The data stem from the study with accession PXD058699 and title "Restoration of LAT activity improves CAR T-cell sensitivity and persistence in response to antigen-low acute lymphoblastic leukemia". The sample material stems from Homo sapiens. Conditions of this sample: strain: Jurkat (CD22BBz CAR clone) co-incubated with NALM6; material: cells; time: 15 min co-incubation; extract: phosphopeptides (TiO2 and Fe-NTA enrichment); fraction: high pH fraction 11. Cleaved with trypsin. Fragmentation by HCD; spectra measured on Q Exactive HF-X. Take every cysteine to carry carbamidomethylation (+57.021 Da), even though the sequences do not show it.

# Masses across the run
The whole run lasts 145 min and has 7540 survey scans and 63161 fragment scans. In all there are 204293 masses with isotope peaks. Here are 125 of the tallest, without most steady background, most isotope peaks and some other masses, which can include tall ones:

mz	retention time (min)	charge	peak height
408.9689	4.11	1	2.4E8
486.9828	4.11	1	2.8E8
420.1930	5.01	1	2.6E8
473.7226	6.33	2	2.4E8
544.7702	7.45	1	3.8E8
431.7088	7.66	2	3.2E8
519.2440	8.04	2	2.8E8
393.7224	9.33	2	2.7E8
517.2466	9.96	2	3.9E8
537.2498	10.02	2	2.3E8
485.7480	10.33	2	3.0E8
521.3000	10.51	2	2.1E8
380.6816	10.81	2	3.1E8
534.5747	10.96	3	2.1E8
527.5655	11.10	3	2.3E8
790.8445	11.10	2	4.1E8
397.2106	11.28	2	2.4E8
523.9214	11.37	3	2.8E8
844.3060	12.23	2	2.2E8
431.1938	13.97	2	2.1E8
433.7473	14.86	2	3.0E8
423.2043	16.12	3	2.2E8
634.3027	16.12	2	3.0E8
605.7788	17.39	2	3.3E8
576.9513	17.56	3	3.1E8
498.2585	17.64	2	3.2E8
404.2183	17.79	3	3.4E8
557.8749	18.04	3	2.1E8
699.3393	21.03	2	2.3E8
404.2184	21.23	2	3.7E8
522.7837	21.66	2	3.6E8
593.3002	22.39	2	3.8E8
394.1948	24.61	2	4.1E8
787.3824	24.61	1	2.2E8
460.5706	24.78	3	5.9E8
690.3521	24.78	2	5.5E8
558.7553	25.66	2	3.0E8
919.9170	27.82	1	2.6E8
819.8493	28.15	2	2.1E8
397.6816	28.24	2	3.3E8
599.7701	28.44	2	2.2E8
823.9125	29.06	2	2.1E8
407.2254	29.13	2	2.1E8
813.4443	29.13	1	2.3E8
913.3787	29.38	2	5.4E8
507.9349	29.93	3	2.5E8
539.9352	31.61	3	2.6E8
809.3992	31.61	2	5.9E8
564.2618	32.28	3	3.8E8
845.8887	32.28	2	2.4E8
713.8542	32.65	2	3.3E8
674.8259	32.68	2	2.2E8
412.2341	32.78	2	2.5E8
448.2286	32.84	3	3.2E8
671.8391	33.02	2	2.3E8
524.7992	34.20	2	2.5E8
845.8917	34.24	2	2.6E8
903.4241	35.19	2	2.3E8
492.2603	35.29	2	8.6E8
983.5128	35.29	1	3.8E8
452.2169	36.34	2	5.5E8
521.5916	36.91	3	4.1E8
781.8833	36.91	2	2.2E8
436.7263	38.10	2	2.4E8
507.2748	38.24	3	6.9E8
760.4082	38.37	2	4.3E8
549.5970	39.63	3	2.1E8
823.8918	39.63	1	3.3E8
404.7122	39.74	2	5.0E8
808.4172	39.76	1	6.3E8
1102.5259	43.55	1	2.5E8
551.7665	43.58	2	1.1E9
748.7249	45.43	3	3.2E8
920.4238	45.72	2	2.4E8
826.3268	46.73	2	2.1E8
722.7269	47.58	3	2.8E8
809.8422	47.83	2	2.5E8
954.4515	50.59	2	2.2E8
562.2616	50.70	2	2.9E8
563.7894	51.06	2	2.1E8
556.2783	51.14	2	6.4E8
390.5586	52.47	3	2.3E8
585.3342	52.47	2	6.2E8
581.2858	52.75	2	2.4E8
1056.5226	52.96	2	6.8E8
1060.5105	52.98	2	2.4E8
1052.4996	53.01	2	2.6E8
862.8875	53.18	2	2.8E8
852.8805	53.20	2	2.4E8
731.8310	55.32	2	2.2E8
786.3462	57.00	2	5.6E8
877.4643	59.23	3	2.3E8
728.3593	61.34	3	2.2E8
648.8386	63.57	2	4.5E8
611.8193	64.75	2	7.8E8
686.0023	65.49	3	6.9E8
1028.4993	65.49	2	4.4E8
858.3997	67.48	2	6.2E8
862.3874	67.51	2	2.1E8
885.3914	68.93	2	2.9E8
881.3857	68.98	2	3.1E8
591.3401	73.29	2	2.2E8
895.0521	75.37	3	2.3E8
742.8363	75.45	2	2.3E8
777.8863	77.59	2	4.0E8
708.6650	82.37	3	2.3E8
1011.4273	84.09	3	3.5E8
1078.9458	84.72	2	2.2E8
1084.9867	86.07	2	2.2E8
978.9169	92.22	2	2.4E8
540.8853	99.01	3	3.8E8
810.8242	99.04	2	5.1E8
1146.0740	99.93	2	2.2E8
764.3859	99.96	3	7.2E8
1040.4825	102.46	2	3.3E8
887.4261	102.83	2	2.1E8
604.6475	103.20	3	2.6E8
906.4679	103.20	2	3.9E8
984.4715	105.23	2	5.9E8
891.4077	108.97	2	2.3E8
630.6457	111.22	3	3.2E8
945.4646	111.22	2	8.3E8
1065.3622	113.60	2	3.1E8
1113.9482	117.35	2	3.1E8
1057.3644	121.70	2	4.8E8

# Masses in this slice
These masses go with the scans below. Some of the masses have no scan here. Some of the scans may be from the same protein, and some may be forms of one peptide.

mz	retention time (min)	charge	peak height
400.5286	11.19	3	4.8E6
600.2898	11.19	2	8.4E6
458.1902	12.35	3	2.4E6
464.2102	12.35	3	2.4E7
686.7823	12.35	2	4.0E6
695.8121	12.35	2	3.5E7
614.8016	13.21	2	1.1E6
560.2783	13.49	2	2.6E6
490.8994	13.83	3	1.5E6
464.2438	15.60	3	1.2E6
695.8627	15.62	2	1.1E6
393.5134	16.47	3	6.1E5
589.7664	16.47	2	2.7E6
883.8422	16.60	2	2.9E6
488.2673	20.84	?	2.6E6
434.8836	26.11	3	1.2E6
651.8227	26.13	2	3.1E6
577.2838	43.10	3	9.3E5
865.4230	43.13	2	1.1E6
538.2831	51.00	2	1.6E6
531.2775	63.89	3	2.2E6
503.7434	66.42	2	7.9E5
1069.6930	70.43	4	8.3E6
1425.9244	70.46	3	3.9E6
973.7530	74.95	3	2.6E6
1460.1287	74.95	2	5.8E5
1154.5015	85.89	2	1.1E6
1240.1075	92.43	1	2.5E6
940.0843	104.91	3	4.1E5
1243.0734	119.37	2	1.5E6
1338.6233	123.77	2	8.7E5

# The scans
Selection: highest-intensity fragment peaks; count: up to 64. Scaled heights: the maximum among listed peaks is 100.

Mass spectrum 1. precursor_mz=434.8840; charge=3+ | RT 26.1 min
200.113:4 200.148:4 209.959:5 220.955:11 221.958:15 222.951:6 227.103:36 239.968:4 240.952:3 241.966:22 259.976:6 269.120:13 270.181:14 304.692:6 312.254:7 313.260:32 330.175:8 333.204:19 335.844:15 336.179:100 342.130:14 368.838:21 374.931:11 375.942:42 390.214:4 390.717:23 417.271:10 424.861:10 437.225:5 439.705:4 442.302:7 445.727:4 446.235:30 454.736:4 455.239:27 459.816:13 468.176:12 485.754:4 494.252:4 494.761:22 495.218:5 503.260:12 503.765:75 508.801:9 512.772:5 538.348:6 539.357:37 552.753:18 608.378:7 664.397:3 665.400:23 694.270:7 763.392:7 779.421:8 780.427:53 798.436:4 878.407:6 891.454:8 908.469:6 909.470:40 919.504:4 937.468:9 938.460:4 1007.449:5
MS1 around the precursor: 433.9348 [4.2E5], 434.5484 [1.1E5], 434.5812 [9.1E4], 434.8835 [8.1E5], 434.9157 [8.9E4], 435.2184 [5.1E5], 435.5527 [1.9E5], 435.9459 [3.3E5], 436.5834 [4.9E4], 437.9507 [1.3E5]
ID: VVPEDGS[+79.9663]PEK[+4.0251]R[+6.0201]
Chance of being right: 0.99
Protein: A-kinase anchor protein 17A (AKAP17A, Q02040)
Fragment ions: 313.260 y2 | 442.302 y3 | 539.357 y4 | 270.181 y4++ | 878.407 y7 | 439.705 y7++ | 1007.449 y8 | 552.753 y9++ | 368.838 y9+++ | 608.378 y5-H3PO4 | 304.692 y5-H3PO4++ | 665.400 y6-H3PO4 | 333.204 y6-H3PO4++ | 780.427 y7-H3PO4 | 390.717 y7-H3PO4++ | 909.470 y8-H3PO4 | 455.239 y8-H3PO4++ | 495.218 y8-H2O++ | 503.765 y9-H3PO4++ | 512.772 b10-H3PO4++ | 227.103 internal-PE | 342.130 internal-PED

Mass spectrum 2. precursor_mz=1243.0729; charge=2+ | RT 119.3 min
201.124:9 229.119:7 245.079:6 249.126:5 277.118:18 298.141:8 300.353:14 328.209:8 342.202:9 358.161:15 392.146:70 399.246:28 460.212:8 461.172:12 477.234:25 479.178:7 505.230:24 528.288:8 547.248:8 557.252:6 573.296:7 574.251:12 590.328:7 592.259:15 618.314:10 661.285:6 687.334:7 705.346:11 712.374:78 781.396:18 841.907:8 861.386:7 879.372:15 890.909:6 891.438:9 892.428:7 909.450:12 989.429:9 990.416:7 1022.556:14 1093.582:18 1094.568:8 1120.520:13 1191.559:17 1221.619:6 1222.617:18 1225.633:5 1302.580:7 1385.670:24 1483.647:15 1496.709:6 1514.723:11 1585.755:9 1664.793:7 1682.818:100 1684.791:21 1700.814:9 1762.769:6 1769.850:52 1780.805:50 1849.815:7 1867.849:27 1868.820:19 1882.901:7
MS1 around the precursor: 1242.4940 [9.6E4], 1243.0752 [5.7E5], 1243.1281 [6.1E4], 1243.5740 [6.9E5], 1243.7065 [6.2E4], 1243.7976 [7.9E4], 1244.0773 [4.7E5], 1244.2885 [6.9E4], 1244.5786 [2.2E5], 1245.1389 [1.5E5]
ID: FEDLLSPAEYEALQS[+79.9663]PSEAFR[+6.0201]
Chance of being right: 0.99
Protein: DNA-directed RNA polymerase I subunit RPA49 (POLR1E, Q9GZS1)
Fragment ions: 328.209 y2 | 399.246 y3 | 528.288 y4 | 712.374 y6 | 879.372 y7 | 1120.520 y9 | 1191.559 y10 | 1483.647 y12 | 1780.805 y15 | 890.909 y15++ | 277.118 b2 | 392.146 b3 | 505.230 b4 | 618.314 b5 | 705.346 b6 | 781.396 y7-H3PO4 | 909.450 y8-H3PO4 | 989.429 y8-H2O | 990.416 y8-NH3 | 1093.582 y10-H3PO4 | 1222.617 y11-H3PO4 | 1302.580 y11-H2O | 1385.670 y12-H3PO4 | 1514.723 y13-H3PO4 | 1585.755 y14-H3PO4 | 1682.818 y15-H3PO4 | 1762.769 y15-H2O | 841.907 y15-H3PO4++ | 1769.850 y16-H3PO4 | 1849.815 y16-H2O | 687.334 b6-H2O | 249.126 a2 | 477.234 a4 | 201.124 internal-LS | 229.119 internal-DL | 245.079 internal-ED | 298.141 internal-PAE | 342.202 internal-DLL | 358.161 internal-EDL | 661.285 internal-PAEYEA

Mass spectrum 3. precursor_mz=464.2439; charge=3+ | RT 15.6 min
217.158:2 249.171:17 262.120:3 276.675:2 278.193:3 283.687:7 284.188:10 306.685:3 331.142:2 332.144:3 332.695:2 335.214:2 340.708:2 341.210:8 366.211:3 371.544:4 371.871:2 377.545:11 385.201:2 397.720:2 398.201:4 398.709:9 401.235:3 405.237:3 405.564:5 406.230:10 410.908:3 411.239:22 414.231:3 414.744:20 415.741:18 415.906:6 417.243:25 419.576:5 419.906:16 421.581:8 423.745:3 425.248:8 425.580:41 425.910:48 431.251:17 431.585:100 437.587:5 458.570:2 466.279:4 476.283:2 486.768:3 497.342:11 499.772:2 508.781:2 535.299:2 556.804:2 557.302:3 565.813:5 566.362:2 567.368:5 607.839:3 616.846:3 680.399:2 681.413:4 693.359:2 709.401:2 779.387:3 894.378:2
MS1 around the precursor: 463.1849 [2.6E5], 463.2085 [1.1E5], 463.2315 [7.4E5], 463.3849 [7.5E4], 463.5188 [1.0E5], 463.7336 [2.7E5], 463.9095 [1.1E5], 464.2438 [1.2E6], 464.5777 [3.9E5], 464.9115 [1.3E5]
ID: R[+6.0201]ASS[+79.9663]R[+6.0201]EDGR[+6.0201]PR[+6.0201]
Chance of being right: 0.50
Also possible: R[+6.0201]AS[+79.9663]SR[+6.0201]EDGR[+6.0201]PR[+6.0201] (prob. 0.25); none of these (prob. 0.25)
The peaks do not settle the modification site.
Protein: A-kinase anchor protein 17A (AKAP17A, Q02040), if the peptide is right
Fragment ions, assuming the first: 278.193 y2 | 497.342 y4 | 249.171 y4++ | 306.685 y5++ | 894.378 b7 | 486.768 y8-H3PO4++ | 565.813 y10-H3PO4++ | 276.675 b5-H3PO4++ | 398.709 b7-H3PO4++ | 556.804 b10-H3PO4++ | 431.585 p-H3PO4+++ | 458.570 p-NH3+++ | 557.302 b10-H3PO4++ M+1

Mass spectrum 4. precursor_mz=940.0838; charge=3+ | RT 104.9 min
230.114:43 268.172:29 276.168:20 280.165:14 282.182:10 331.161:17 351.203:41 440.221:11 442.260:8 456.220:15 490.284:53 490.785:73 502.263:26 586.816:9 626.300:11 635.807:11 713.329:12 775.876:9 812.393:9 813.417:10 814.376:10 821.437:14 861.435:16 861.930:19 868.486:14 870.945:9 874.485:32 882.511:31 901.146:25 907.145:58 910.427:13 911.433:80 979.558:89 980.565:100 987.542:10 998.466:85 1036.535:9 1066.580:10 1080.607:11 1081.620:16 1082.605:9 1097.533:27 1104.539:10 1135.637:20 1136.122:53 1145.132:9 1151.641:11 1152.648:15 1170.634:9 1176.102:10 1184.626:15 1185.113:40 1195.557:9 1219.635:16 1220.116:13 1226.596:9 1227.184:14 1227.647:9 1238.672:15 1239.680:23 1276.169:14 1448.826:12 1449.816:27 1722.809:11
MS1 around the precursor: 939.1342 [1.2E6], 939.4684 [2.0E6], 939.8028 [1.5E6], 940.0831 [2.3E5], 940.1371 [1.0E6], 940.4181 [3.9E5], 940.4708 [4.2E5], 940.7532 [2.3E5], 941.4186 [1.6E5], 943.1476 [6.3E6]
ID: TQTPQLHFLDT[+79.9663]DDEVSPTSWGDSR[+6.0201]
Chance of being right: 0.98
Protein: Telomerase-binding protein EST1A (SMG6, Q86US8)
Fragment ions: 268.172 y2 | 440.221 y4 | 626.300 y5 | 713.329 y6 | 814.376 y7 | 911.433 y8 | 456.220 y8++ | 998.466 y9 | 1097.533 y10 | 230.114 b2 | 331.161 b3 | 1066.580 b9 | 1195.557 y21-H3PO4++ | 1722.809 b15-H3PO4

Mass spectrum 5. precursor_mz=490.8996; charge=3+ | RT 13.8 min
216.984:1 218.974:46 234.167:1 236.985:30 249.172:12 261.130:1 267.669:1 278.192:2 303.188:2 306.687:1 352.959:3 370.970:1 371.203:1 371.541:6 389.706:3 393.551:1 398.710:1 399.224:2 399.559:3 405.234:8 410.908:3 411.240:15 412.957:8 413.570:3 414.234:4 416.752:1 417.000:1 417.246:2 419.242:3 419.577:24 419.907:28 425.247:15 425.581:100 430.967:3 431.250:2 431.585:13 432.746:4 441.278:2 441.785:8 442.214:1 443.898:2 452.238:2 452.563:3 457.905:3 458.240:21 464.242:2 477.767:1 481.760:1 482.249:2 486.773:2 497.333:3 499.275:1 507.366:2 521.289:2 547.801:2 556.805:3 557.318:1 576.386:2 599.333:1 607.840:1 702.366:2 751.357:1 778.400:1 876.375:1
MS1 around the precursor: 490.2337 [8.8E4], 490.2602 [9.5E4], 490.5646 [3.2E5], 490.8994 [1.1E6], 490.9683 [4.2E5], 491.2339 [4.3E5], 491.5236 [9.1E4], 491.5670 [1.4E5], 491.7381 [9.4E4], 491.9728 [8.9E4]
ID: R[+6.0201]AS[+79.9663]S[+79.9663]R[+6.0201]EDGR[+6.0201]PR[+6.0201]
Chance of being right: 0.80
Also possible: none of these (prob. 0.20)
Protein: A-kinase anchor protein 17A (AKAP17A, Q02040), if the peptide is right
Fragment ions: 278.192 y2 | 497.333 y4 | 249.172 y4++ | 306.687 y5++ | 371.203 y6++ | 234.167 b2 | 486.773 y8-H3PO4++ | 303.188 b3-H3PO4 | 876.375 b7-H3PO4 | 458.240 p-H3PO4+++

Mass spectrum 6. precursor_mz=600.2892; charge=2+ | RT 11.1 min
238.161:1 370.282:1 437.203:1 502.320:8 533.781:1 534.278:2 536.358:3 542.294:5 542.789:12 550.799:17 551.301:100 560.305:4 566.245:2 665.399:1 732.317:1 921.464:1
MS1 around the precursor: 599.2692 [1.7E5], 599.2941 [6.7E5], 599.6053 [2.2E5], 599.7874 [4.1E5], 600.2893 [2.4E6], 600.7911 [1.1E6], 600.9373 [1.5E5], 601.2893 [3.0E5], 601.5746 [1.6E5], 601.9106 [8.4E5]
ID: CNR[+6.0201]EPS[+79.9663]K[+4.0251]GR[+6.0201]
Chance of being right: 0.95
Protein: A-kinase anchor protein 17A (AKAP17A, Q02040)
Fragment ions: 238.161 y2 | 370.282 y3 | 437.203 b3 | 566.245 b4 | 536.358 y5-H3PO4 | 665.399 y6-H3PO4 | 732.317 b6-H3PO4 | 921.464 b8-H3PO4 | 551.301 p-H3PO4++

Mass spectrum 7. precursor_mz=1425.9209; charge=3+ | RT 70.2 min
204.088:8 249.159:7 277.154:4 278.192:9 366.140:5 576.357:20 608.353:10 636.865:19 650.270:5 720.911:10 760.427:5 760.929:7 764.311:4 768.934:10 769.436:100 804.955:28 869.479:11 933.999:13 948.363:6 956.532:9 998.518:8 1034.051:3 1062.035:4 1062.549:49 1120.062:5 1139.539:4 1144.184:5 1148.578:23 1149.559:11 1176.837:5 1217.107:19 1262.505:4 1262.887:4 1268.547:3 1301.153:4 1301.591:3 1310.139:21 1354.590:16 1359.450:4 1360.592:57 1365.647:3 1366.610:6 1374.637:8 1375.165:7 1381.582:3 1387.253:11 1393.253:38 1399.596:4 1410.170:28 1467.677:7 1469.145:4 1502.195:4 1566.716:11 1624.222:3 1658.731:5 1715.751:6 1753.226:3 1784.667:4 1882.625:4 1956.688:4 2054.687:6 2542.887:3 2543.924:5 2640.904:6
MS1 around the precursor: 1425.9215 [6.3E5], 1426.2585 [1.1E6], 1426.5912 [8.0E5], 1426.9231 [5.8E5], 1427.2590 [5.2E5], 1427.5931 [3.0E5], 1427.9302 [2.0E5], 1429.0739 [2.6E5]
ID: YLEEDNS[+79.9663]DES[+79.9663]DAEGEHGDGAEEEAPPAGPR[+6.0201]PGPEPAGLGR[+6.0201]
Chance of being right: 0.99
Protein: Protein unc-93 homolog B1 (UNC93B1, Q9H1C4)
Fragment ions: 576.357 y6 | 956.532 y10 | 608.353 y12++ | 636.865 y13++ | 720.911 y15++ | 769.436 y16++ | 804.955 y17++ | 869.479 y18++ | 933.999 y19++ | 998.518 y20++ | 1034.051 y21++ | 1062.549 y22++ | 1120.062 y23++ | 1148.578 y24++ | 1217.107 y25++ | 1310.139 y27++ | 1374.637 y28++ | 1410.170 y29++ | 1467.677 y30++ | 277.154 b2 | 650.270 b5 | 764.311 b6 | 760.427 y16-H2O++ | 760.929 y16-NH3++ | 1365.647 y28-H2O++ | 1502.195 y31-H3PO4++ | 1566.716 y32-H3PO4++ | 1624.222 y33-H3PO4++ | 948.363 b8-H3PO4 | 1882.625 b16-H3PO4 | 2054.687 b18-H3PO4 | 2640.904 b24-H3PO4 | 249.159 a2 | 1393.253 p-H3PO4+++

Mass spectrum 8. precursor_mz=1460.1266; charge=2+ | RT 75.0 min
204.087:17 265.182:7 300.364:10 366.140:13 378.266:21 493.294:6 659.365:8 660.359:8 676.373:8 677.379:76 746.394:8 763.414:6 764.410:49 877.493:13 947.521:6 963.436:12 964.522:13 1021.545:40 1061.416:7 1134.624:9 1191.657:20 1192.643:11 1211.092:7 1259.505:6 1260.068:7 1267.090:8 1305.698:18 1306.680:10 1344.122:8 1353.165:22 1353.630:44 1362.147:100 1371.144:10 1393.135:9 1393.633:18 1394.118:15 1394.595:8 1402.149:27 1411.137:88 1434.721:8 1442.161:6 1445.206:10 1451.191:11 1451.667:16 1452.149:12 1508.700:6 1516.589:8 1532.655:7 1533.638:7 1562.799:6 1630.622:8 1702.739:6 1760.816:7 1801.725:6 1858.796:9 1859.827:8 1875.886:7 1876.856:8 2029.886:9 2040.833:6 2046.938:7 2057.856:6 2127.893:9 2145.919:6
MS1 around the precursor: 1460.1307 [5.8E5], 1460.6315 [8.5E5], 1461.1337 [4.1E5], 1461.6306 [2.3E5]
ID: S[+79.9663]SQGTESGK[+4.0251]DS[+79.9663]EQENGLGSLSPSDLNK[+4.0251]
Chance of being right: 0.35
Also possible: SS[+79.9663]QGTESGK[+4.0251]DS[+79.9663]EQENGLGSLSPSDLNK[+4.0251] (prob. 0.25); SSQGTES[+79.9663]GK[+4.0251]DS[+79.9663]EQENGLGSLSPSDLNK[+4.0251] (prob. 0.20); SSQGT[+79.9663]ESGK[+4.0251]DS[+79.9663]EQENGLGSLSPSDLNK[+4.0251] (prob. 0.15)
The peaks do not settle the modification site.
Protein: Telomerase-binding protein EST1A (SMG6, Q86US8)
Fragment ions, assuming the first: 265.182 y2 | 378.266 y3 | 493.294 y4 | 677.379 y6 | 764.410 y7 | 877.493 y8 | 964.522 y9 | 1021.545 y10 | 1134.624 y11 | 1191.657 y12 | 1305.698 y13 | 1562.799 y15 | 1061.416 b10 | 659.365 y6-H2O | 660.359 y6-NH3 | 746.394 y7-H2O | 1875.886 y18-H3PO4 | 1260.068 y24-H2O++ | 963.436 b10-H3PO4 | 1516.589 b14-H3PO4 | 1630.622 b15-H3PO4 | 2057.856 b20-H3PO4 | 1411.137 p-H3PO4++

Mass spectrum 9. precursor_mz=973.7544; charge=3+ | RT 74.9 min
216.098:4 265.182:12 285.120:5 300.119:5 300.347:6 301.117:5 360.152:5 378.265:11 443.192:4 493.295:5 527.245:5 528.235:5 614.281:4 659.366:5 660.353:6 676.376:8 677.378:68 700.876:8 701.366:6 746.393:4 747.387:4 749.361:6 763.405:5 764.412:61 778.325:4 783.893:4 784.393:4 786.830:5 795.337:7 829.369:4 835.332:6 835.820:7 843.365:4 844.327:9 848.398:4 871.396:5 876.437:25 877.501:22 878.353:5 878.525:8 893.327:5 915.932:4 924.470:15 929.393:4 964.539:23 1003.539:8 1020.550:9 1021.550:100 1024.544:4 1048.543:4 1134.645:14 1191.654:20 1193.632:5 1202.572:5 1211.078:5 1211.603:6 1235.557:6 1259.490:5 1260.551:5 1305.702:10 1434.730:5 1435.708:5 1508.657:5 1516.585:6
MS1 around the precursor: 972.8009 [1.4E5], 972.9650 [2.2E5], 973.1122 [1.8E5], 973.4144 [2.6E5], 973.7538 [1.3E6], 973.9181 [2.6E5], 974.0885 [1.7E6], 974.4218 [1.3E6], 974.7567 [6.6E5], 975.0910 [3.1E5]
ID: SSQGTES[+79.9663]GK[+4.0251]DS[+79.9663]EQENGLGSLSPSDLNK[+4.0251]
Chance of being right: 0.50
Also possible: SSQGT[+79.9663]ESGK[+4.0251]DS[+79.9663]EQENGLGSLSPSDLNK[+4.0251] (prob. 0.20); SSQGT[+79.9663]ES[+79.9663]GK[+4.0251]DSEQENGLGSLSPSDLNK[+4.0251] (prob. 0.10); SS[+79.9663]QGTESGK[+4.0251]DS[+79.9663]EQENGLGSLSPSDLNK[+4.0251] (prob. 0.05); none of these (prob. 0.15)
The peaks do not settle the modification site.
Protein: Telomerase-binding protein EST1A (SMG6, Q86US8)
Fragment ions, assuming the first: 265.182 y2 | 378.265 y3 | 493.295 y4 | 677.378 y6 | 764.412 y7 | 877.501 y8 | 964.539 y9 | 1021.550 y10 | 1134.645 y11 | 1191.654 y12 | 1305.702 y13 | 1434.730 y14 | 360.152 b4 | 893.327 b16++ | 659.366 y6-H2O | 660.353 y6-NH3 | 746.393 y7-H2O | 747.387 y7-NH3 | 1003.539 y10-H2O | 285.120 b3-H2O | 443.192 b5-H2O | 848.398 b9-H3PO4 | 1259.490 b12-H3PO4 | 1516.585 b14-H3PO4 | 844.327 b16-H3PO4++ | 929.393 b18-H3PO4++ | 216.098 internal-SQ | 300.119 internal-PSD | 301.117 internal-ENG | 527.245 internal-PSDLN

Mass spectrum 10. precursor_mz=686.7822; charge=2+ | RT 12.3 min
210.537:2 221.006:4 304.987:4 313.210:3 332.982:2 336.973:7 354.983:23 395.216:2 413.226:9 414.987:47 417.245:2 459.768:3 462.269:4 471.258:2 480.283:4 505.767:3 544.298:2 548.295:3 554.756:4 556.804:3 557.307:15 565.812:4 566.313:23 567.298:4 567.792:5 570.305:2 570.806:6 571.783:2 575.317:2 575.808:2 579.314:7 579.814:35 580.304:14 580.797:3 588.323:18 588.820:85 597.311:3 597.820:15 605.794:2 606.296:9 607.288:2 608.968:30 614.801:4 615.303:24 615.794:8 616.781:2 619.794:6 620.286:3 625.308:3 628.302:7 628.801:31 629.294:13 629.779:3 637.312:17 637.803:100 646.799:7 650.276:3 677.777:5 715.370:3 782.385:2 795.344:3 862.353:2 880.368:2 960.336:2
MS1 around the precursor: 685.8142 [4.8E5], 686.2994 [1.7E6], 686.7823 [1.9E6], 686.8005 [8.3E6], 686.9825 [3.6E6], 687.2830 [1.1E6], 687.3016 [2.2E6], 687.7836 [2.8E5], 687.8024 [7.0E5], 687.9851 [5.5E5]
ID: RRS[+79.9663]TS[+79.9663]PDHTR
Chance of being right: 0.60
Also possible: RRST[+79.9663]S[+79.9663]PDHTR (prob. 0.25); RRS[+79.9663]T[+79.9663]SPDHTR (prob. 0.05)
The peaks do not settle the modification site.
Protein: A-kinase anchor protein 17A (AKAP17A, Q02040)
Fragment ions, assuming the first: 413.226 y3 | 625.308 y5 | 313.210 b2 | 960.336 b7 | 395.216 y3-H2O | 607.288 y5-H2O | 650.276 b5-H3PO4 | 862.353 b7-H3PO4 | 637.803 p-H3PO4++ | 677.777 p-H2O++

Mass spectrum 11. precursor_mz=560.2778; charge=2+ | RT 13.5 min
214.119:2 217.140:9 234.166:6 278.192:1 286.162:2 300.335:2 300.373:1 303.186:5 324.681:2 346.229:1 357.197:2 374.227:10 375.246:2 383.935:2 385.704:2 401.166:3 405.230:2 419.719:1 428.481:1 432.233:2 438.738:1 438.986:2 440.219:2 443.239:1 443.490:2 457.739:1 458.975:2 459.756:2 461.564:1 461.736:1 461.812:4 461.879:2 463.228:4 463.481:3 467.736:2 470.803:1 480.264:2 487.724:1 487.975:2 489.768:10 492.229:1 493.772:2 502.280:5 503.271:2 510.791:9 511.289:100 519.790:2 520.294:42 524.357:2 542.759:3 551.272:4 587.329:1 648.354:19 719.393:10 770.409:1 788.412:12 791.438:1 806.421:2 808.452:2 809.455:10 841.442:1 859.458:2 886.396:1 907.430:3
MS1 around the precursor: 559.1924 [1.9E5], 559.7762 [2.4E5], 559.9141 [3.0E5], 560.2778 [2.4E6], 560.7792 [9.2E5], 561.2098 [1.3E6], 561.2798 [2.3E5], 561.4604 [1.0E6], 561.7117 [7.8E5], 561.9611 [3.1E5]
ID: AR[+6.0201]S[+79.9663]APAGGGGAR[+6.0201]
Chance of being right: 0.99
Protein: Protein phosphatase 1 regulatory subunit 3E (PPP1R3E, Q9H7J1)
Fragment ions: 480.264 y6 | 648.354 y8 | 324.681 y8++ | 719.393 y9 | 886.396 y10 | 234.166 b2 | 401.166 b3 | 788.412 y10-H3PO4 | 217.140 b2-NH3 | 303.186 b3-H3PO4 | 374.227 b4-H3PO4 | 357.197 b9-H3PO4++ | 770.409 b10-H3PO4 | 385.704 b10-H3PO4++ | 841.442 b11-H3PO4 | 511.289 p-H3PO4++ | 551.272 p-H2O++

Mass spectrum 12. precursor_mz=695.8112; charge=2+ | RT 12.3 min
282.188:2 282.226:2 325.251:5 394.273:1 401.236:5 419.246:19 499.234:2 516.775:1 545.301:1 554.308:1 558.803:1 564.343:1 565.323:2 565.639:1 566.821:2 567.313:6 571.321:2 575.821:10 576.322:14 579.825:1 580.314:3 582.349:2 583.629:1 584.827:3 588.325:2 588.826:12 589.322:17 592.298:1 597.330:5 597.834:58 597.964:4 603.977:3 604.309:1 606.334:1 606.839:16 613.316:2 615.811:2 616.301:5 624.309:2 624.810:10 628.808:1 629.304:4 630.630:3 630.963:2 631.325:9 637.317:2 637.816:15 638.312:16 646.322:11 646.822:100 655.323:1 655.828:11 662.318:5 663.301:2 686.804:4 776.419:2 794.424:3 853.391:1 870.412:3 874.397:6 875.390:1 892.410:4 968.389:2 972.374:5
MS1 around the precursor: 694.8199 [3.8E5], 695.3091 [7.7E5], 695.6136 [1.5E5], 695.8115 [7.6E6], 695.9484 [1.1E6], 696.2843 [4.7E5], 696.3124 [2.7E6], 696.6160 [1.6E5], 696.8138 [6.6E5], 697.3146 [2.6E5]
ID: R[+6.0201]R[+6.0201]S[+79.9663]TS[+79.9663]PDHTR[+6.0201]
Chance of being right: 0.75
Also possible: R[+6.0201]R[+6.0201]ST[+79.9663]S[+79.9663]PDHTR[+6.0201] (prob. 0.20)
The peaks do not settle the modification site.
Protein: A-kinase anchor protein 17A (AKAP17A, Q02040)
Fragment ions, assuming the first: 282.188 y2 | 419.246 y3 | 631.325 y5 | 325.251 b2 | 972.374 b7 | 401.236 y3-H2O | 613.316 y5-H2O | 968.389 y8-H3PO4 | 394.273 b3-H3PO4 | 662.318 b5-H3PO4 | 874.397 b7-H3PO4 | 646.822 p-H3PO4++ | 686.804 p-H2O++

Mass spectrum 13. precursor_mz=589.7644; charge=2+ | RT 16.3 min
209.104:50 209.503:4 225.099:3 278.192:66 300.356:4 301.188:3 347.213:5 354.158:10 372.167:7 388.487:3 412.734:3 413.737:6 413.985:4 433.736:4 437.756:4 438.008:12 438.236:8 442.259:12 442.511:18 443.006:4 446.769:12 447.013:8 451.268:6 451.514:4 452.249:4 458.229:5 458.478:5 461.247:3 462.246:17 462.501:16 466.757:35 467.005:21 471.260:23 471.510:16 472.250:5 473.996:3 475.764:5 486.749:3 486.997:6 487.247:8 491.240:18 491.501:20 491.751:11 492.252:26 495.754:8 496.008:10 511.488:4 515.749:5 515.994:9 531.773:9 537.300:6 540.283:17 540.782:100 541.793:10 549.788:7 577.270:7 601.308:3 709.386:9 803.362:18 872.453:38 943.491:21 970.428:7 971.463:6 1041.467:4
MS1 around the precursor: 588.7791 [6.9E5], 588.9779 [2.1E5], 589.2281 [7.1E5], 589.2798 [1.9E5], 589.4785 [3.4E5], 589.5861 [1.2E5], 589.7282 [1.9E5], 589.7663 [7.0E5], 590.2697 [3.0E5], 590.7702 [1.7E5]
ID: HAYK[+4.0251]DDS[+79.9663]PR[+6.0201]
Chance of being right: 0.99
Protein: A-kinase anchor protein 17A (AKAP17A, Q02040)
Fragment ions: 278.192 y2 | 970.428 y7 | 1041.467 y8 | 209.104 b2 | 372.167 b3 | 347.213 y3-H3PO4 | 462.246 y4-H3PO4 | 577.270 y5-H3PO4 | 709.386 y6-H3PO4 | 872.453 y7-H3PO4 | 943.491 y8-H3PO4 | 472.250 y8-H3PO4++ | 354.158 b3-H2O | 601.308 b5-H2O | 803.362 b7-H3PO4 | 540.782 p-H3PO4++

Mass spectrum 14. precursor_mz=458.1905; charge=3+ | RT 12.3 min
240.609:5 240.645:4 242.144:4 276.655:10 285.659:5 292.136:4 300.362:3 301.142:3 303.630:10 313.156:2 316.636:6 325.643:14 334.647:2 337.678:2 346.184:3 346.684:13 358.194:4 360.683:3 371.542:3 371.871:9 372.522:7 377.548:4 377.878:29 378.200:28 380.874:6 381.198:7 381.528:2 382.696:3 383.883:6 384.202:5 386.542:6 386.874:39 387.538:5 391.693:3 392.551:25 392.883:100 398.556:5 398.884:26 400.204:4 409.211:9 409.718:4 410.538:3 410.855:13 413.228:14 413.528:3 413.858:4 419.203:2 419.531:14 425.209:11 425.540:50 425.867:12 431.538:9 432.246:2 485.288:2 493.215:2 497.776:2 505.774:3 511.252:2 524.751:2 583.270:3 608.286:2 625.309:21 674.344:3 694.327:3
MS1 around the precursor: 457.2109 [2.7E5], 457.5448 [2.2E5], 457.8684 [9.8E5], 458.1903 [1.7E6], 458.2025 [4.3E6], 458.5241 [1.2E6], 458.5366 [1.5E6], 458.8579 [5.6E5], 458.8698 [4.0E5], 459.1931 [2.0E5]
ID: RRS[+79.9663]TS[+79.9663]PDHTR
Chance of being right: 0.65
Also possible: RRST[+79.9663]S[+79.9663]PDHTR (prob. 0.25)
The peaks do not settle the modification site.
Protein: A-kinase anchor protein 17A (AKAP17A, Q02040)
Fragment ions, assuming the first: 413.228 y3 | 625.309 y5 | 313.156 y5++ | 240.609 b3++ | 608.286 y5-NH3 | 694.327 y6-H3PO4 | 242.144 b4-H3PO4++ | 325.643 b5-H3PO4++

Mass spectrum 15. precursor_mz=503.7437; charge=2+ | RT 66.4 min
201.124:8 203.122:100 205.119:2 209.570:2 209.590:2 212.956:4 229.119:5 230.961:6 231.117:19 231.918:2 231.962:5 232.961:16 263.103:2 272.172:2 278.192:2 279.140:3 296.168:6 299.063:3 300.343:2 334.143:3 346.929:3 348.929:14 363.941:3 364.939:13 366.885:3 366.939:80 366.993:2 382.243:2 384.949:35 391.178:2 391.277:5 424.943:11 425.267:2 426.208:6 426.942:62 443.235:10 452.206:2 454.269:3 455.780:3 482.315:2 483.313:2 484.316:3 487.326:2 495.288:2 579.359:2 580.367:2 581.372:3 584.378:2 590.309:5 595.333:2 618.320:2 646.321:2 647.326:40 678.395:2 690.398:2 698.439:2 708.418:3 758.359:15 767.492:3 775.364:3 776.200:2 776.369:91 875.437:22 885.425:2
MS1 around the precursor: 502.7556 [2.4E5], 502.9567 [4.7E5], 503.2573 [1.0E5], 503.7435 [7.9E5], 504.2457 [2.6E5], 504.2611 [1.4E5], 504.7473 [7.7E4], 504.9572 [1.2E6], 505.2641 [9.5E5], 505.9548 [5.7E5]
ID: MVEGFFDR[+6.0201]
Chance of being right: 0.99
Protein: Glutamate dehydrogenase 2, mitochondrial (GLUD2, P49448) (or a close relative)
Fragment ions: 296.168 y2 | 443.235 y3 | 590.309 y4 | 647.326 y5 | 776.369 y6 | 875.437 y7 | 231.117 b2 | 279.140 y2-NH3 | 426.208 y3-NH3 | 758.359 y6-H2O | 203.122 a2 | 201.124 internal-VE-CO | 229.119 internal-VE | 263.103 internal-FD | 334.143 internal-EGF

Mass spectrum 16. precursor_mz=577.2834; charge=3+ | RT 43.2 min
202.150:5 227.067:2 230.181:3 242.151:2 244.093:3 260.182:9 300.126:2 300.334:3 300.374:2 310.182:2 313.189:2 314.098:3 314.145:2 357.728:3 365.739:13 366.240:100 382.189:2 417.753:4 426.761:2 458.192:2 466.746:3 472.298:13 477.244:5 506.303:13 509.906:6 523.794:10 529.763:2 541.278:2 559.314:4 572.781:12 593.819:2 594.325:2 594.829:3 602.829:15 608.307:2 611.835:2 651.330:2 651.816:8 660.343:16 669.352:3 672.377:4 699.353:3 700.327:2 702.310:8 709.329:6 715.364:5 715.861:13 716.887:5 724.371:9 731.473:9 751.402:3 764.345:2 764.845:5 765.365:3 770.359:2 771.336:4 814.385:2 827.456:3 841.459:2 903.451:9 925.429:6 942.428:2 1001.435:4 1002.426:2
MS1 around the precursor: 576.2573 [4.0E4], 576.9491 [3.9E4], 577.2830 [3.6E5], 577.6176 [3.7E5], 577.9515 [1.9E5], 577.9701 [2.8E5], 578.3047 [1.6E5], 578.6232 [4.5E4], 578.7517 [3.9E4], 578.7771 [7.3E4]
ID: ALQDSAPDR[+6.0201]PS[+79.9663]PVER[+6.0201]
Chance of being right: 0.99
Protein: Histone-lysine N-methyltransferase EHMT1 (EHMT1, Q9H9B1)
Fragment ions: 310.182 y2 | 506.303 y4 | 770.359 y6 | 466.746 y7++ | 572.781 y9++ | 608.307 y10++ | 651.816 y11++ | 709.329 y12++ | 313.189 b3 | 672.377 y6-H3PO4 | 417.753 y7-H3PO4++ | 523.794 y9-H3PO4++ | 559.314 y10-H3PO4++ | 602.829 y11-H3PO4++ | 660.343 y12-H3PO4++ | 700.327 y12-H2O++ | 724.371 y13-H3PO4++ | 764.345 y13-H2O++ | 764.845 y13-NH3++

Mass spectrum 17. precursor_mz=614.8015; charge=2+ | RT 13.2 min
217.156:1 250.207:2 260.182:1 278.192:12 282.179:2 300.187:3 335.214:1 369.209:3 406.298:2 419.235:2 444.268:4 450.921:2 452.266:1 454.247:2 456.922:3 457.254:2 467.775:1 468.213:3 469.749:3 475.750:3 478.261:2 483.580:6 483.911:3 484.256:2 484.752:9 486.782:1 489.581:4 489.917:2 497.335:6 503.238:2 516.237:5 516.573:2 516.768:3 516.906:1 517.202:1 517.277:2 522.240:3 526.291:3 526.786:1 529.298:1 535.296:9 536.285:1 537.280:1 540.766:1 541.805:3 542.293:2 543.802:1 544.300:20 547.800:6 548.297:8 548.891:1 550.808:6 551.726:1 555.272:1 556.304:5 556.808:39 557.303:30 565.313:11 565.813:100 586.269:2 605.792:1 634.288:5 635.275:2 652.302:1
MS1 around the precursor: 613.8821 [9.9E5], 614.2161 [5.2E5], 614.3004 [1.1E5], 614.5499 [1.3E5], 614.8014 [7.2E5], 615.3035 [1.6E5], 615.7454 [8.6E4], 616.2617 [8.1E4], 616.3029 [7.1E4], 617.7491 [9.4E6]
ID: ASS[+79.9663]R[+6.0201]EDGR[+6.0201]PR[+6.0201]
Chance of being right: 0.40
Also possible: AS[+79.9663]SR[+6.0201]EDGR[+6.0201]PR[+6.0201] (prob. 0.15); none of these (prob. 0.45)
The peaks do not settle the modification site.
Protein: A-kinase anchor protein 17A (AKAP17A, Q02040), if the peptide is right
Fragment ions, assuming the first: 278.192 y2 | 497.335 y4 | 452.266 y7++ | 260.182 y2-H2O | 486.782 y8-H3PO4++ | 634.288 b6-H3PO4 | 475.750 b9-H3PO4++ | 565.813 p-H3PO4++ | 605.792 p-H2O++

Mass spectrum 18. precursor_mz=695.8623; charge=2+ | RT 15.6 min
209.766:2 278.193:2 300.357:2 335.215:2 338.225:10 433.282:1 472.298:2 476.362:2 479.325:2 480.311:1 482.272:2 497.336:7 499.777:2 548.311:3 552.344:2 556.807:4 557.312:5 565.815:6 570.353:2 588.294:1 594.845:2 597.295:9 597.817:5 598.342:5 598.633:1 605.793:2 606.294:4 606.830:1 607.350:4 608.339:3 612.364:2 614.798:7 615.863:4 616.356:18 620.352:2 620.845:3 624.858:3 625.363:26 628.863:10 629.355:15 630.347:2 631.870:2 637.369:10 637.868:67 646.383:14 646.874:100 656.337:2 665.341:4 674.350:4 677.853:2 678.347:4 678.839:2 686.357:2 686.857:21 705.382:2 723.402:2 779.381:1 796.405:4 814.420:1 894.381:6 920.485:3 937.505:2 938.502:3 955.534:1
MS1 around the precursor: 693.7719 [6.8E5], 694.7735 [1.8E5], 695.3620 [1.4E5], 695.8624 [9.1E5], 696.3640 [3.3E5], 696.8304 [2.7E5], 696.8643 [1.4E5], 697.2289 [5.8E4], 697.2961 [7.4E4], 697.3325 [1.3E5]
ID: R[+6.0201]ASS[+79.9663]R[+6.0201]EDGR[+6.0201]PR[+6.0201]
Chance of being right: 0.55
Also possible: R[+6.0201]AS[+79.9663]SR[+6.0201]EDGR[+6.0201]PR[+6.0201] (prob. 0.30); none of these (prob. 0.15)
The peaks do not settle the modification site.
Protein: A-kinase anchor protein 17A (AKAP17A, Q02040)
Fragment ions, assuming the first: 278.193 y2 | 497.336 y4 | 612.364 y5 | 614.798 y10++ | 894.381 b7 | 605.793 b10++ | 479.325 y4-H2O | 480.311 y4-NH3 | 723.402 y6-H2O | 565.815 y10-H3PO4++ | 606.294 y10-NH3++ | 552.344 b5-H3PO4 | 796.405 b7-H3PO4 | 556.807 b10-H3PO4++ | 646.874 p-H3PO4++ | 686.857 p-H2O++ | 557.312 b10-H3PO4++ M+1

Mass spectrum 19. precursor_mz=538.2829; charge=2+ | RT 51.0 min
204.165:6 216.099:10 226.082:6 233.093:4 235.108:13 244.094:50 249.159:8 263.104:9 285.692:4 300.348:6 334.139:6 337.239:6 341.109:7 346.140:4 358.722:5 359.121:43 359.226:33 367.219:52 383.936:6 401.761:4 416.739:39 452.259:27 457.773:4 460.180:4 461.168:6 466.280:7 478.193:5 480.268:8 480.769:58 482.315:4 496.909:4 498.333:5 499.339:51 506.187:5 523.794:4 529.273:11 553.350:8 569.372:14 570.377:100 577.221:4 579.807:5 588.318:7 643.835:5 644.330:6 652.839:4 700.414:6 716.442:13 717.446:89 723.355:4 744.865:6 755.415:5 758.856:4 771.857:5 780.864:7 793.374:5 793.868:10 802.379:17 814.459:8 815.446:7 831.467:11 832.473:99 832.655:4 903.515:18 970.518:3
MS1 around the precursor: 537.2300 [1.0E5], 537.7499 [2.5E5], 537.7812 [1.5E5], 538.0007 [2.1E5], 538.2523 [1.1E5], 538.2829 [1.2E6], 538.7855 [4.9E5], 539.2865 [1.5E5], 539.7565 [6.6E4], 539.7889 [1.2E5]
ID: DGADFAK[+4.0251]WR[+6.0201]
Chance of being right: 0.99
Protein: Fructose-bisphosphate aldolase A (ALDOA, P04075) (or a close relative)
Fragment ions: 367.219 y2 | 499.339 y3 | 570.377 y4 | 285.692 y4++ | 717.446 y5 | 359.226 y5++ | 832.473 y6 | 416.739 y6++ | 903.515 y7 | 452.259 y7++ | 480.769 y8++ | 244.094 b3 | 359.121 b4 | 506.187 b5 | 577.221 b6 | 482.315 y3-NH3 | 553.350 y4-NH3 | 700.414 y5-NH3 | 814.459 y6-H2O | 815.446 y6-NH3 | 226.082 b3-H2O | 341.109 b4-H2O | 216.099 a3 | 478.193 a5 | 529.273 p-H2O++ | 204.165 internal-AK[+4.0251] | 235.108 internal-DF-CO | 263.104 internal-DF | 334.139 internal-ADF

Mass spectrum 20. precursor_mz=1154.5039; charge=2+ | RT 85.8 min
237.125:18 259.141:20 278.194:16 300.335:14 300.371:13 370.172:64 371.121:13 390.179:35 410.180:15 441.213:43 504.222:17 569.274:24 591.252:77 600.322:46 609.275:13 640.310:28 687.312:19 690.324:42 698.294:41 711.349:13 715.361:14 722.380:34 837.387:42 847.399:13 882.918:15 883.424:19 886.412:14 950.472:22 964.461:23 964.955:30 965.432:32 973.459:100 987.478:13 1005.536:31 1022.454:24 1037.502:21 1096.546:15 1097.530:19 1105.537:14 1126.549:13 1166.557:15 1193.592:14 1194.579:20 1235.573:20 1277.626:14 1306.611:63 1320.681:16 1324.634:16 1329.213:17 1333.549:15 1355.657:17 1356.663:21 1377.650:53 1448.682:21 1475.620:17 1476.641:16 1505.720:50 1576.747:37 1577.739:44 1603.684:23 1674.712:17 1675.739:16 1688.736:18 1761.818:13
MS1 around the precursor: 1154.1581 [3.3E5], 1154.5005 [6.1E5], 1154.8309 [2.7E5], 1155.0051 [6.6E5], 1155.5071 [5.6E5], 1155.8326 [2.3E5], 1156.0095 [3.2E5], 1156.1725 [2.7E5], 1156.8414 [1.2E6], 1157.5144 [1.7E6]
ID: YTPSGQAGAAAS[+79.9663]ESLFVSNHAY
Chance of being right: 0.98
Protein: Fructose-bisphosphate aldolase A (ALDOA, P04075)
Fragment ions: 390.179 y3 | 504.222 y4 | 591.252 y5 | 690.324 y6 | 837.387 y7 | 950.472 y8 | 1037.502 y9 | 1166.557 y10 | 1333.549 y11 | 1475.620 y13 | 1603.684 y15 | 1674.712 y16 | 1022.454 y20++ | 1235.573 y11-H3PO4 | 1306.611 y12-H3PO4 | 1377.650 y13-H3PO4 | 1448.682 y14-H3PO4 | 1505.720 y15-H3PO4 | 1576.747 y16-H3PO4 | 1761.818 y18-H3PO4 | 973.459 y20-H3PO4++ | 687.312 b7-H2O | 886.412 b10-H2O | 237.125 a2 | 370.172 internal-PSGQ | 410.180 internal-SNHA | 441.213 internal-PSGQA | 1577.739 y16-H3PO4 M+1

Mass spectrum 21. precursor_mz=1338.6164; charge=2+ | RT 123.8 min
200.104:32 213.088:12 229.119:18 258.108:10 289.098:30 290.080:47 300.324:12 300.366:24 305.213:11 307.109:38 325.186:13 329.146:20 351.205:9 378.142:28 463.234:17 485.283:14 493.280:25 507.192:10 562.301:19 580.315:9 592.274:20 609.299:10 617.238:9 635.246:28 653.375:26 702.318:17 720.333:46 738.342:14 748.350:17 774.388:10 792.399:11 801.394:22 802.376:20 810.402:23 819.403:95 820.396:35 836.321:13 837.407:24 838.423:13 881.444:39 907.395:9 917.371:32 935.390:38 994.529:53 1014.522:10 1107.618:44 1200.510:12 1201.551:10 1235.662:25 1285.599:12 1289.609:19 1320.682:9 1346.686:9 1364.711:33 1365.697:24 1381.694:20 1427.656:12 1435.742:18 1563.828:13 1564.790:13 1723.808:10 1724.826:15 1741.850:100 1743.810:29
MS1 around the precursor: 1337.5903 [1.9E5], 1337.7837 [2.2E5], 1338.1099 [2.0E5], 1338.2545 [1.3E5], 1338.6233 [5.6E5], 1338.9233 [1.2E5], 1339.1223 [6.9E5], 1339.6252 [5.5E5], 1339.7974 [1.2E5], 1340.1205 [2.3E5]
ID: EGASS[+79.9663]PVQVPGPVAASTEALLQEAQC
Chance of being right: 0.70
Also possible: EGAS[+79.9663]SPVQVPGPVAASTEALLQEAQC (prob. 0.15)
The peaks do not settle the modification site.
Protein: Methyl-CpG-binding domain protein 1 (MBD1, Q9UIS9)
Fragment ions, assuming the first: 307.109 y2 | 378.142 y3 | 507.192 y4 | 635.246 y5 | 1741.850 y17 | 258.108 b3 | 836.321 b8 | 935.390 b9 | 1285.599 b13 | 1427.656 b15 | 289.098 y2-H2O | 290.080 y2-NH3 | 617.238 y5-H2O | 1723.808 y17-H2O | 1724.826 y17-NH3 | 738.342 b8-H3PO4 | 837.407 b9-H3PO4 | 917.371 b9-H2O | 907.395 a9 | 1289.609 p-H3PO4++ | 325.186 internal-PVQ | 329.146 internal-QEA | 351.205 internal-VPGP | 493.280 internal-PGPVAA

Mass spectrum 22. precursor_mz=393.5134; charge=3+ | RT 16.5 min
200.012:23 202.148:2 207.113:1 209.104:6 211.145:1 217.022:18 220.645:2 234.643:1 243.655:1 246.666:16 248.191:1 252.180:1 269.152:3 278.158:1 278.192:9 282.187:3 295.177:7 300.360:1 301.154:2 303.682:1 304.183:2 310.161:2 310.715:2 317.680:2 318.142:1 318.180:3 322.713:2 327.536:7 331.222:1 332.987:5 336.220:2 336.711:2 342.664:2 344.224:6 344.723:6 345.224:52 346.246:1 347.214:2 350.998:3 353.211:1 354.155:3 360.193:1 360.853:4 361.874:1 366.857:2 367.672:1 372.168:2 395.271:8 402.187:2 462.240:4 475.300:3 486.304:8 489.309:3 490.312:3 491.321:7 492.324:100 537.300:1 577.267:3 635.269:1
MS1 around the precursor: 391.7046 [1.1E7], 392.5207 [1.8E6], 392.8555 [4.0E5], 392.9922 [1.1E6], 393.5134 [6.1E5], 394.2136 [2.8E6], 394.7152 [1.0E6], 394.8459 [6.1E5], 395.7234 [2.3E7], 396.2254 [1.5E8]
Same neutral mass as scan 13, in a different charge state and at about the same time. Shared peaks include scan 13's b2, b3 and y2.
ID: HAYK[+4.0251]DDS[+79.9663]PR[+6.0201]
Chance of being right: 0.75
Also possible: none of these (prob. 0.25)
Protein: A-kinase anchor protein 17A (AKAP17A, Q02040), if the peptide is right
Fragment ions: 278.192 y2 | 209.104 b2 | 372.168 b3 | 310.161 b5++ | 367.672 b6++ | 347.214 y3-H3PO4 | 462.240 y4-H3PO4 | 577.267 y5-H3PO4 | 354.155 b3-H2O | 301.154 b5-H2O++ | 402.187 b7-H3PO4++ | 360.853 p-H3PO4+++

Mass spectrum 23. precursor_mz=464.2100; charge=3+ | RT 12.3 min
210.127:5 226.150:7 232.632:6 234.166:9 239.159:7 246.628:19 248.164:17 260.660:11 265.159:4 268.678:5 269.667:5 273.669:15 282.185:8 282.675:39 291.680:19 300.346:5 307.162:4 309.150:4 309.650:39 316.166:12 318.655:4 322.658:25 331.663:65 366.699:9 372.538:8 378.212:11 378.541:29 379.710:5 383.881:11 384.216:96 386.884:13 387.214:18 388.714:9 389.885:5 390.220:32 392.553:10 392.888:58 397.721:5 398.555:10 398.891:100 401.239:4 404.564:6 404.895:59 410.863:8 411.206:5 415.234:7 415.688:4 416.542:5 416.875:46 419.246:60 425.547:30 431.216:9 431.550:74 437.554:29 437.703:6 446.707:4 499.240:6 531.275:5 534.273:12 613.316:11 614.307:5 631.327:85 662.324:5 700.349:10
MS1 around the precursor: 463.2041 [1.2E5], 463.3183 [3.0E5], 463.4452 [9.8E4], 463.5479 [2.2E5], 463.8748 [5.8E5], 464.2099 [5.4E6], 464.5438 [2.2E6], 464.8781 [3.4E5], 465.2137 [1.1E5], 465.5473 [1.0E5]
ID: R[+6.0201]R[+6.0201]S[+79.9663]TS[+79.9663]PDHTR[+6.0201]
Chance of being right: 0.75
Also possible: R[+6.0201]R[+6.0201]ST[+79.9663]S[+79.9663]PDHTR[+6.0201] (prob. 0.20)
The peaks do not settle the modification site.
Protein: A-kinase anchor protein 17A (AKAP17A, Q02040)
Fragment ions, assuming the first: 282.185 y2 | 419.246 y3 | 210.127 y3++ | 534.273 y4 | 631.327 y5 | 316.166 y5++ | 246.628 b3++ | 265.159 y2-NH3 | 401.239 y3-H2O | 613.316 y5-H2O | 614.307 y5-NH3 | 307.162 y5-H2O++ | 700.349 y6-H3PO4 | 248.164 b4-H3PO4++ | 662.324 b5-H3PO4 | 331.663 b5-H3PO4++ | 437.703 b7-H3PO4++ | 431.550 p-H3PO4+++

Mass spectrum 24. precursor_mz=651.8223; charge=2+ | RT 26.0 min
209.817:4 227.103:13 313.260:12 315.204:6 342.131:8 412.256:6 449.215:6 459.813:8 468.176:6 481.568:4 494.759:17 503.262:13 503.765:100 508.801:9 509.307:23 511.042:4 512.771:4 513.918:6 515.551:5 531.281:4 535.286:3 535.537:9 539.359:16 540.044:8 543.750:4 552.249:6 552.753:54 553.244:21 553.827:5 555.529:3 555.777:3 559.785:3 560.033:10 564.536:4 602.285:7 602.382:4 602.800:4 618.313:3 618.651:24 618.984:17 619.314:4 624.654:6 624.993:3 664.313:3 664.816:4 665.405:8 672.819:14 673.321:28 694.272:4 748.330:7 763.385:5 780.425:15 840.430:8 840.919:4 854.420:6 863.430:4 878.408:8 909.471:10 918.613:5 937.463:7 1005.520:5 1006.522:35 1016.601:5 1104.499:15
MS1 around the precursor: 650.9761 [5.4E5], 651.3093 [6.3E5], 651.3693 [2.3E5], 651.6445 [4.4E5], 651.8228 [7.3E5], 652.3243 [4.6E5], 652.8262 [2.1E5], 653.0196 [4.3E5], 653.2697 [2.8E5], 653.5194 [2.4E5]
Same neutral mass as scan 1, at another charge and at about the same time. Recurring here: that scan's y2, y4, y7 and y9++.
ID: VVPEDGS[+79.9663]PEK[+4.0251]R[+6.0201]
Chance of being right: 0.99
Protein: A-kinase anchor protein 17A (AKAP17A, Q02040)
Fragment ions: 313.260 y2 | 539.359 y4 | 763.385 y6 | 878.408 y7 | 1104.499 y9 | 552.753 y9++ | 602.285 y10++ | 665.405 y6-H3PO4 | 780.425 y7-H3PO4 | 909.471 y8-H3PO4 | 1006.522 y9-H3PO4 | 503.765 y9-H3PO4++ | 543.750 y9-H2O++ | 512.771 b10-H3PO4++ | 553.244 b10-NH3++ | 227.103 internal-PE | 342.131 internal-PED

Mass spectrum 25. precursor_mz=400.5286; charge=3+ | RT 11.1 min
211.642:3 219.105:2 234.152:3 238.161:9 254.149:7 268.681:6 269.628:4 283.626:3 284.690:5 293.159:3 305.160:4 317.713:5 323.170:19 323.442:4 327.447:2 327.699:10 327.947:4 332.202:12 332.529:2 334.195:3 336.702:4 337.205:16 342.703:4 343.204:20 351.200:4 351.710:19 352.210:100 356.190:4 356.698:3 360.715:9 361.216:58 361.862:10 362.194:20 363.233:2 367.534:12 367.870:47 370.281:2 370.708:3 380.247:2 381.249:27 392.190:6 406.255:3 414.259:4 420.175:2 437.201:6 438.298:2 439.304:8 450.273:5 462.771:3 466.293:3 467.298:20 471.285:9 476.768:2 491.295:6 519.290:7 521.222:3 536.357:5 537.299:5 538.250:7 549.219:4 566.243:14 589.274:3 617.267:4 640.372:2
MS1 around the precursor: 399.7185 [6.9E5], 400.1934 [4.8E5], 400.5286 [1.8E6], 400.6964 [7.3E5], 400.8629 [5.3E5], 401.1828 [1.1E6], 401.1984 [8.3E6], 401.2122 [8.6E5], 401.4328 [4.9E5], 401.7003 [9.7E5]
The same neutral mass as scan 6, in a different charge state and at about the same time. Recurring here: that scan's b3, b4, y2 and y3.
ID: CNR[+6.0201]EPS[+79.9663]K[+4.0251]GR[+6.0201]
Chance of being right: 0.99
Protein: A-kinase anchor protein 17A (AKAP17A, Q02040)
Fragment ions: 238.161 y2 | 370.281 y3 | 437.201 b3 | 219.105 b3++ | 566.243 b4 | 283.626 b4++ | 439.304 y4-H3PO4 | 536.357 y5-H3PO4 | 268.681 y5-H3PO4++ | 414.259 y7-H3PO4++ | 471.285 y8-H3PO4++ | 420.175 b3-NH3 | 549.219 b4-NH3 | 538.250 a4 | 367.870 p-H3PO4+++

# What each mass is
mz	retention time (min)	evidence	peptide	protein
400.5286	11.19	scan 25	CNR[+6.0201]EPS[+79.9663]K[+4.0251]GR[+6.0201]	AKAP17A
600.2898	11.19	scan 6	CNR[+6.0201]EPS[+79.9663]K[+4.0251]GR[+6.0201]	AKAP17A
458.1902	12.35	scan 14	RRS[+79.9663]TS[+79.9663]PDHTR (site uncertain)	AKAP17A
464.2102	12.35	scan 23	R[+6.0201]R[+6.0201]S[+79.9663]TS[+79.9663]PDHTR[+6.0201] (site uncertain)	AKAP17A
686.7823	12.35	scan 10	RRS[+79.9663]TS[+79.9663]PDHTR (site uncertain)	AKAP17A
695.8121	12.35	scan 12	R[+6.0201]R[+6.0201]S[+79.9663]TS[+79.9663]PDHTR[+6.0201] (site uncertain)	AKAP17A
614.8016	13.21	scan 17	ASS[+79.9663]R[+6.0201]EDGR[+6.0201]PR[+6.0201] (only a guess)	AKAP17A, if the peptide is right
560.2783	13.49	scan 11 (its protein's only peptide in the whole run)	AR[+6.0201]S[+79.9663]APAGGGGAR[+6.0201]	PPP1R3E (rests on one peptide)
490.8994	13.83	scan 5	R[+6.0201]AS[+79.9663]S[+79.9663]R[+6.0201]EDGR[+6.0201]PR[+6.0201] (uncertain)	AKAP17A, if the peptide is right
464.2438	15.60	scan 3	R[+6.0201]ASS[+79.9663]R[+6.0201]EDGR[+6.0201]PR[+6.0201] (uncertain)	AKAP17A, if the peptide is right
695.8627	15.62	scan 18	R[+6.0201]ASS[+79.9663]R[+6.0201]EDGR[+6.0201]PR[+6.0201] (site uncertain)	AKAP17A
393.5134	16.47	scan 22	HAYK[+4.0251]DDS[+79.9663]PR[+6.0201] (uncertain)	AKAP17A, if the peptide is right
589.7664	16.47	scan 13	HAYK[+4.0251]DDS[+79.9663]PR[+6.0201]	AKAP17A
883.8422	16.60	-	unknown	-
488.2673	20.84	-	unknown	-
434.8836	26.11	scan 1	VVPEDGS[+79.9663]PEK[+4.0251]R[+6.0201]	AKAP17A
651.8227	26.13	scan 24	VVPEDGS[+79.9663]PEK[+4.0251]R[+6.0201]	AKAP17A
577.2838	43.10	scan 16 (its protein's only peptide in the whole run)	ALQDSAPDR[+6.0201]PS[+79.9663]PVER[+6.0201]	EHMT1 (rests on one peptide)
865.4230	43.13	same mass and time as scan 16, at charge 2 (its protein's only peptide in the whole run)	ALQDSAPDR[+6.0201]PS[+79.9663]PVER[+6.0201]	EHMT1 (rests on one peptide)
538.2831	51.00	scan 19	DGADFAK[+4.0251]WR[+6.0201]	ALDOA (or a close relative)
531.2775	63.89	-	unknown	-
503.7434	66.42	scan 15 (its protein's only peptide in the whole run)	MVEGFFDR[+6.0201]	GLUD2 (or a close relative) (rests on one peptide)
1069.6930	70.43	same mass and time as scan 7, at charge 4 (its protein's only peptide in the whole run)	YLEEDNS[+79.9663]DES[+79.9663]DAEGEHGDGAEEEAPPAGPR[+6.0201]PGPEPAGLGR[+6.0201]	UNC93B1 (rests on one peptide)
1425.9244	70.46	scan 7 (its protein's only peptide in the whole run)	YLEEDNS[+79.9663]DES[+79.9663]DAEGEHGDGAEEEAPPAGPR[+6.0201]PGPEPAGLGR[+6.0201]	UNC93B1 (rests on one peptide)
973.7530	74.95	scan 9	SSQGTES[+79.9663]GK[+4.0251]DS[+79.9663]EQENGLGSLSPSDLNK[+4.0251] (site uncertain)	SMG6
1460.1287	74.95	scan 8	S[+79.9663]SQGTESGK[+4.0251]DS[+79.9663]EQENGLGSLSPSDLNK[+4.0251] (site uncertain)	SMG6
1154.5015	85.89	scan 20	YTPSGQAGAAAS[+79.9663]ESLFVSNHAY	ALDOA
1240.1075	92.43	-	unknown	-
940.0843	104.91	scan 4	TQTPQLHFLDT[+79.9663]DDEVSPTSWGDSR[+6.0201]	SMG6
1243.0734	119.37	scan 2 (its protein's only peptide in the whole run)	FEDLLSPAEYEALQS[+79.9663]PSEAFR[+6.0201]	POLR1E (rests on one peptide)
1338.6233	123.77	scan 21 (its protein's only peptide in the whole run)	EGASS[+79.9663]PVQVPGPVAASTEALLQEAQC (site uncertain)	MBD1 (rests on one peptide)

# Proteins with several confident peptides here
- Scans 1, 6, 10, 12, 13, 14, 18, 23, 24 and 25: 5 peptides of A-kinase anchor protein 17A (AKAP17A, Q02040). These scans cover residues 531-541, 579-587, 608-618 and 627-645 of its 695 residues. Scans 3, 5, 17 and 22 may belong here too.
- Scans 4, 8 and 9: 2 peptides of Telomerase-binding protein EST1A (SMG6, Q86US8). These scans cover residues 469-492 and 864-890 of its 1419 residues.
- Scans 19 and 20: 2 peptides of Fructose-bisphosphate aldolase A (ALDOA, P04075). These scans cover residues 141-149 and 343-364 of its 364 residues. 1 of the peptides could also come from a close relative.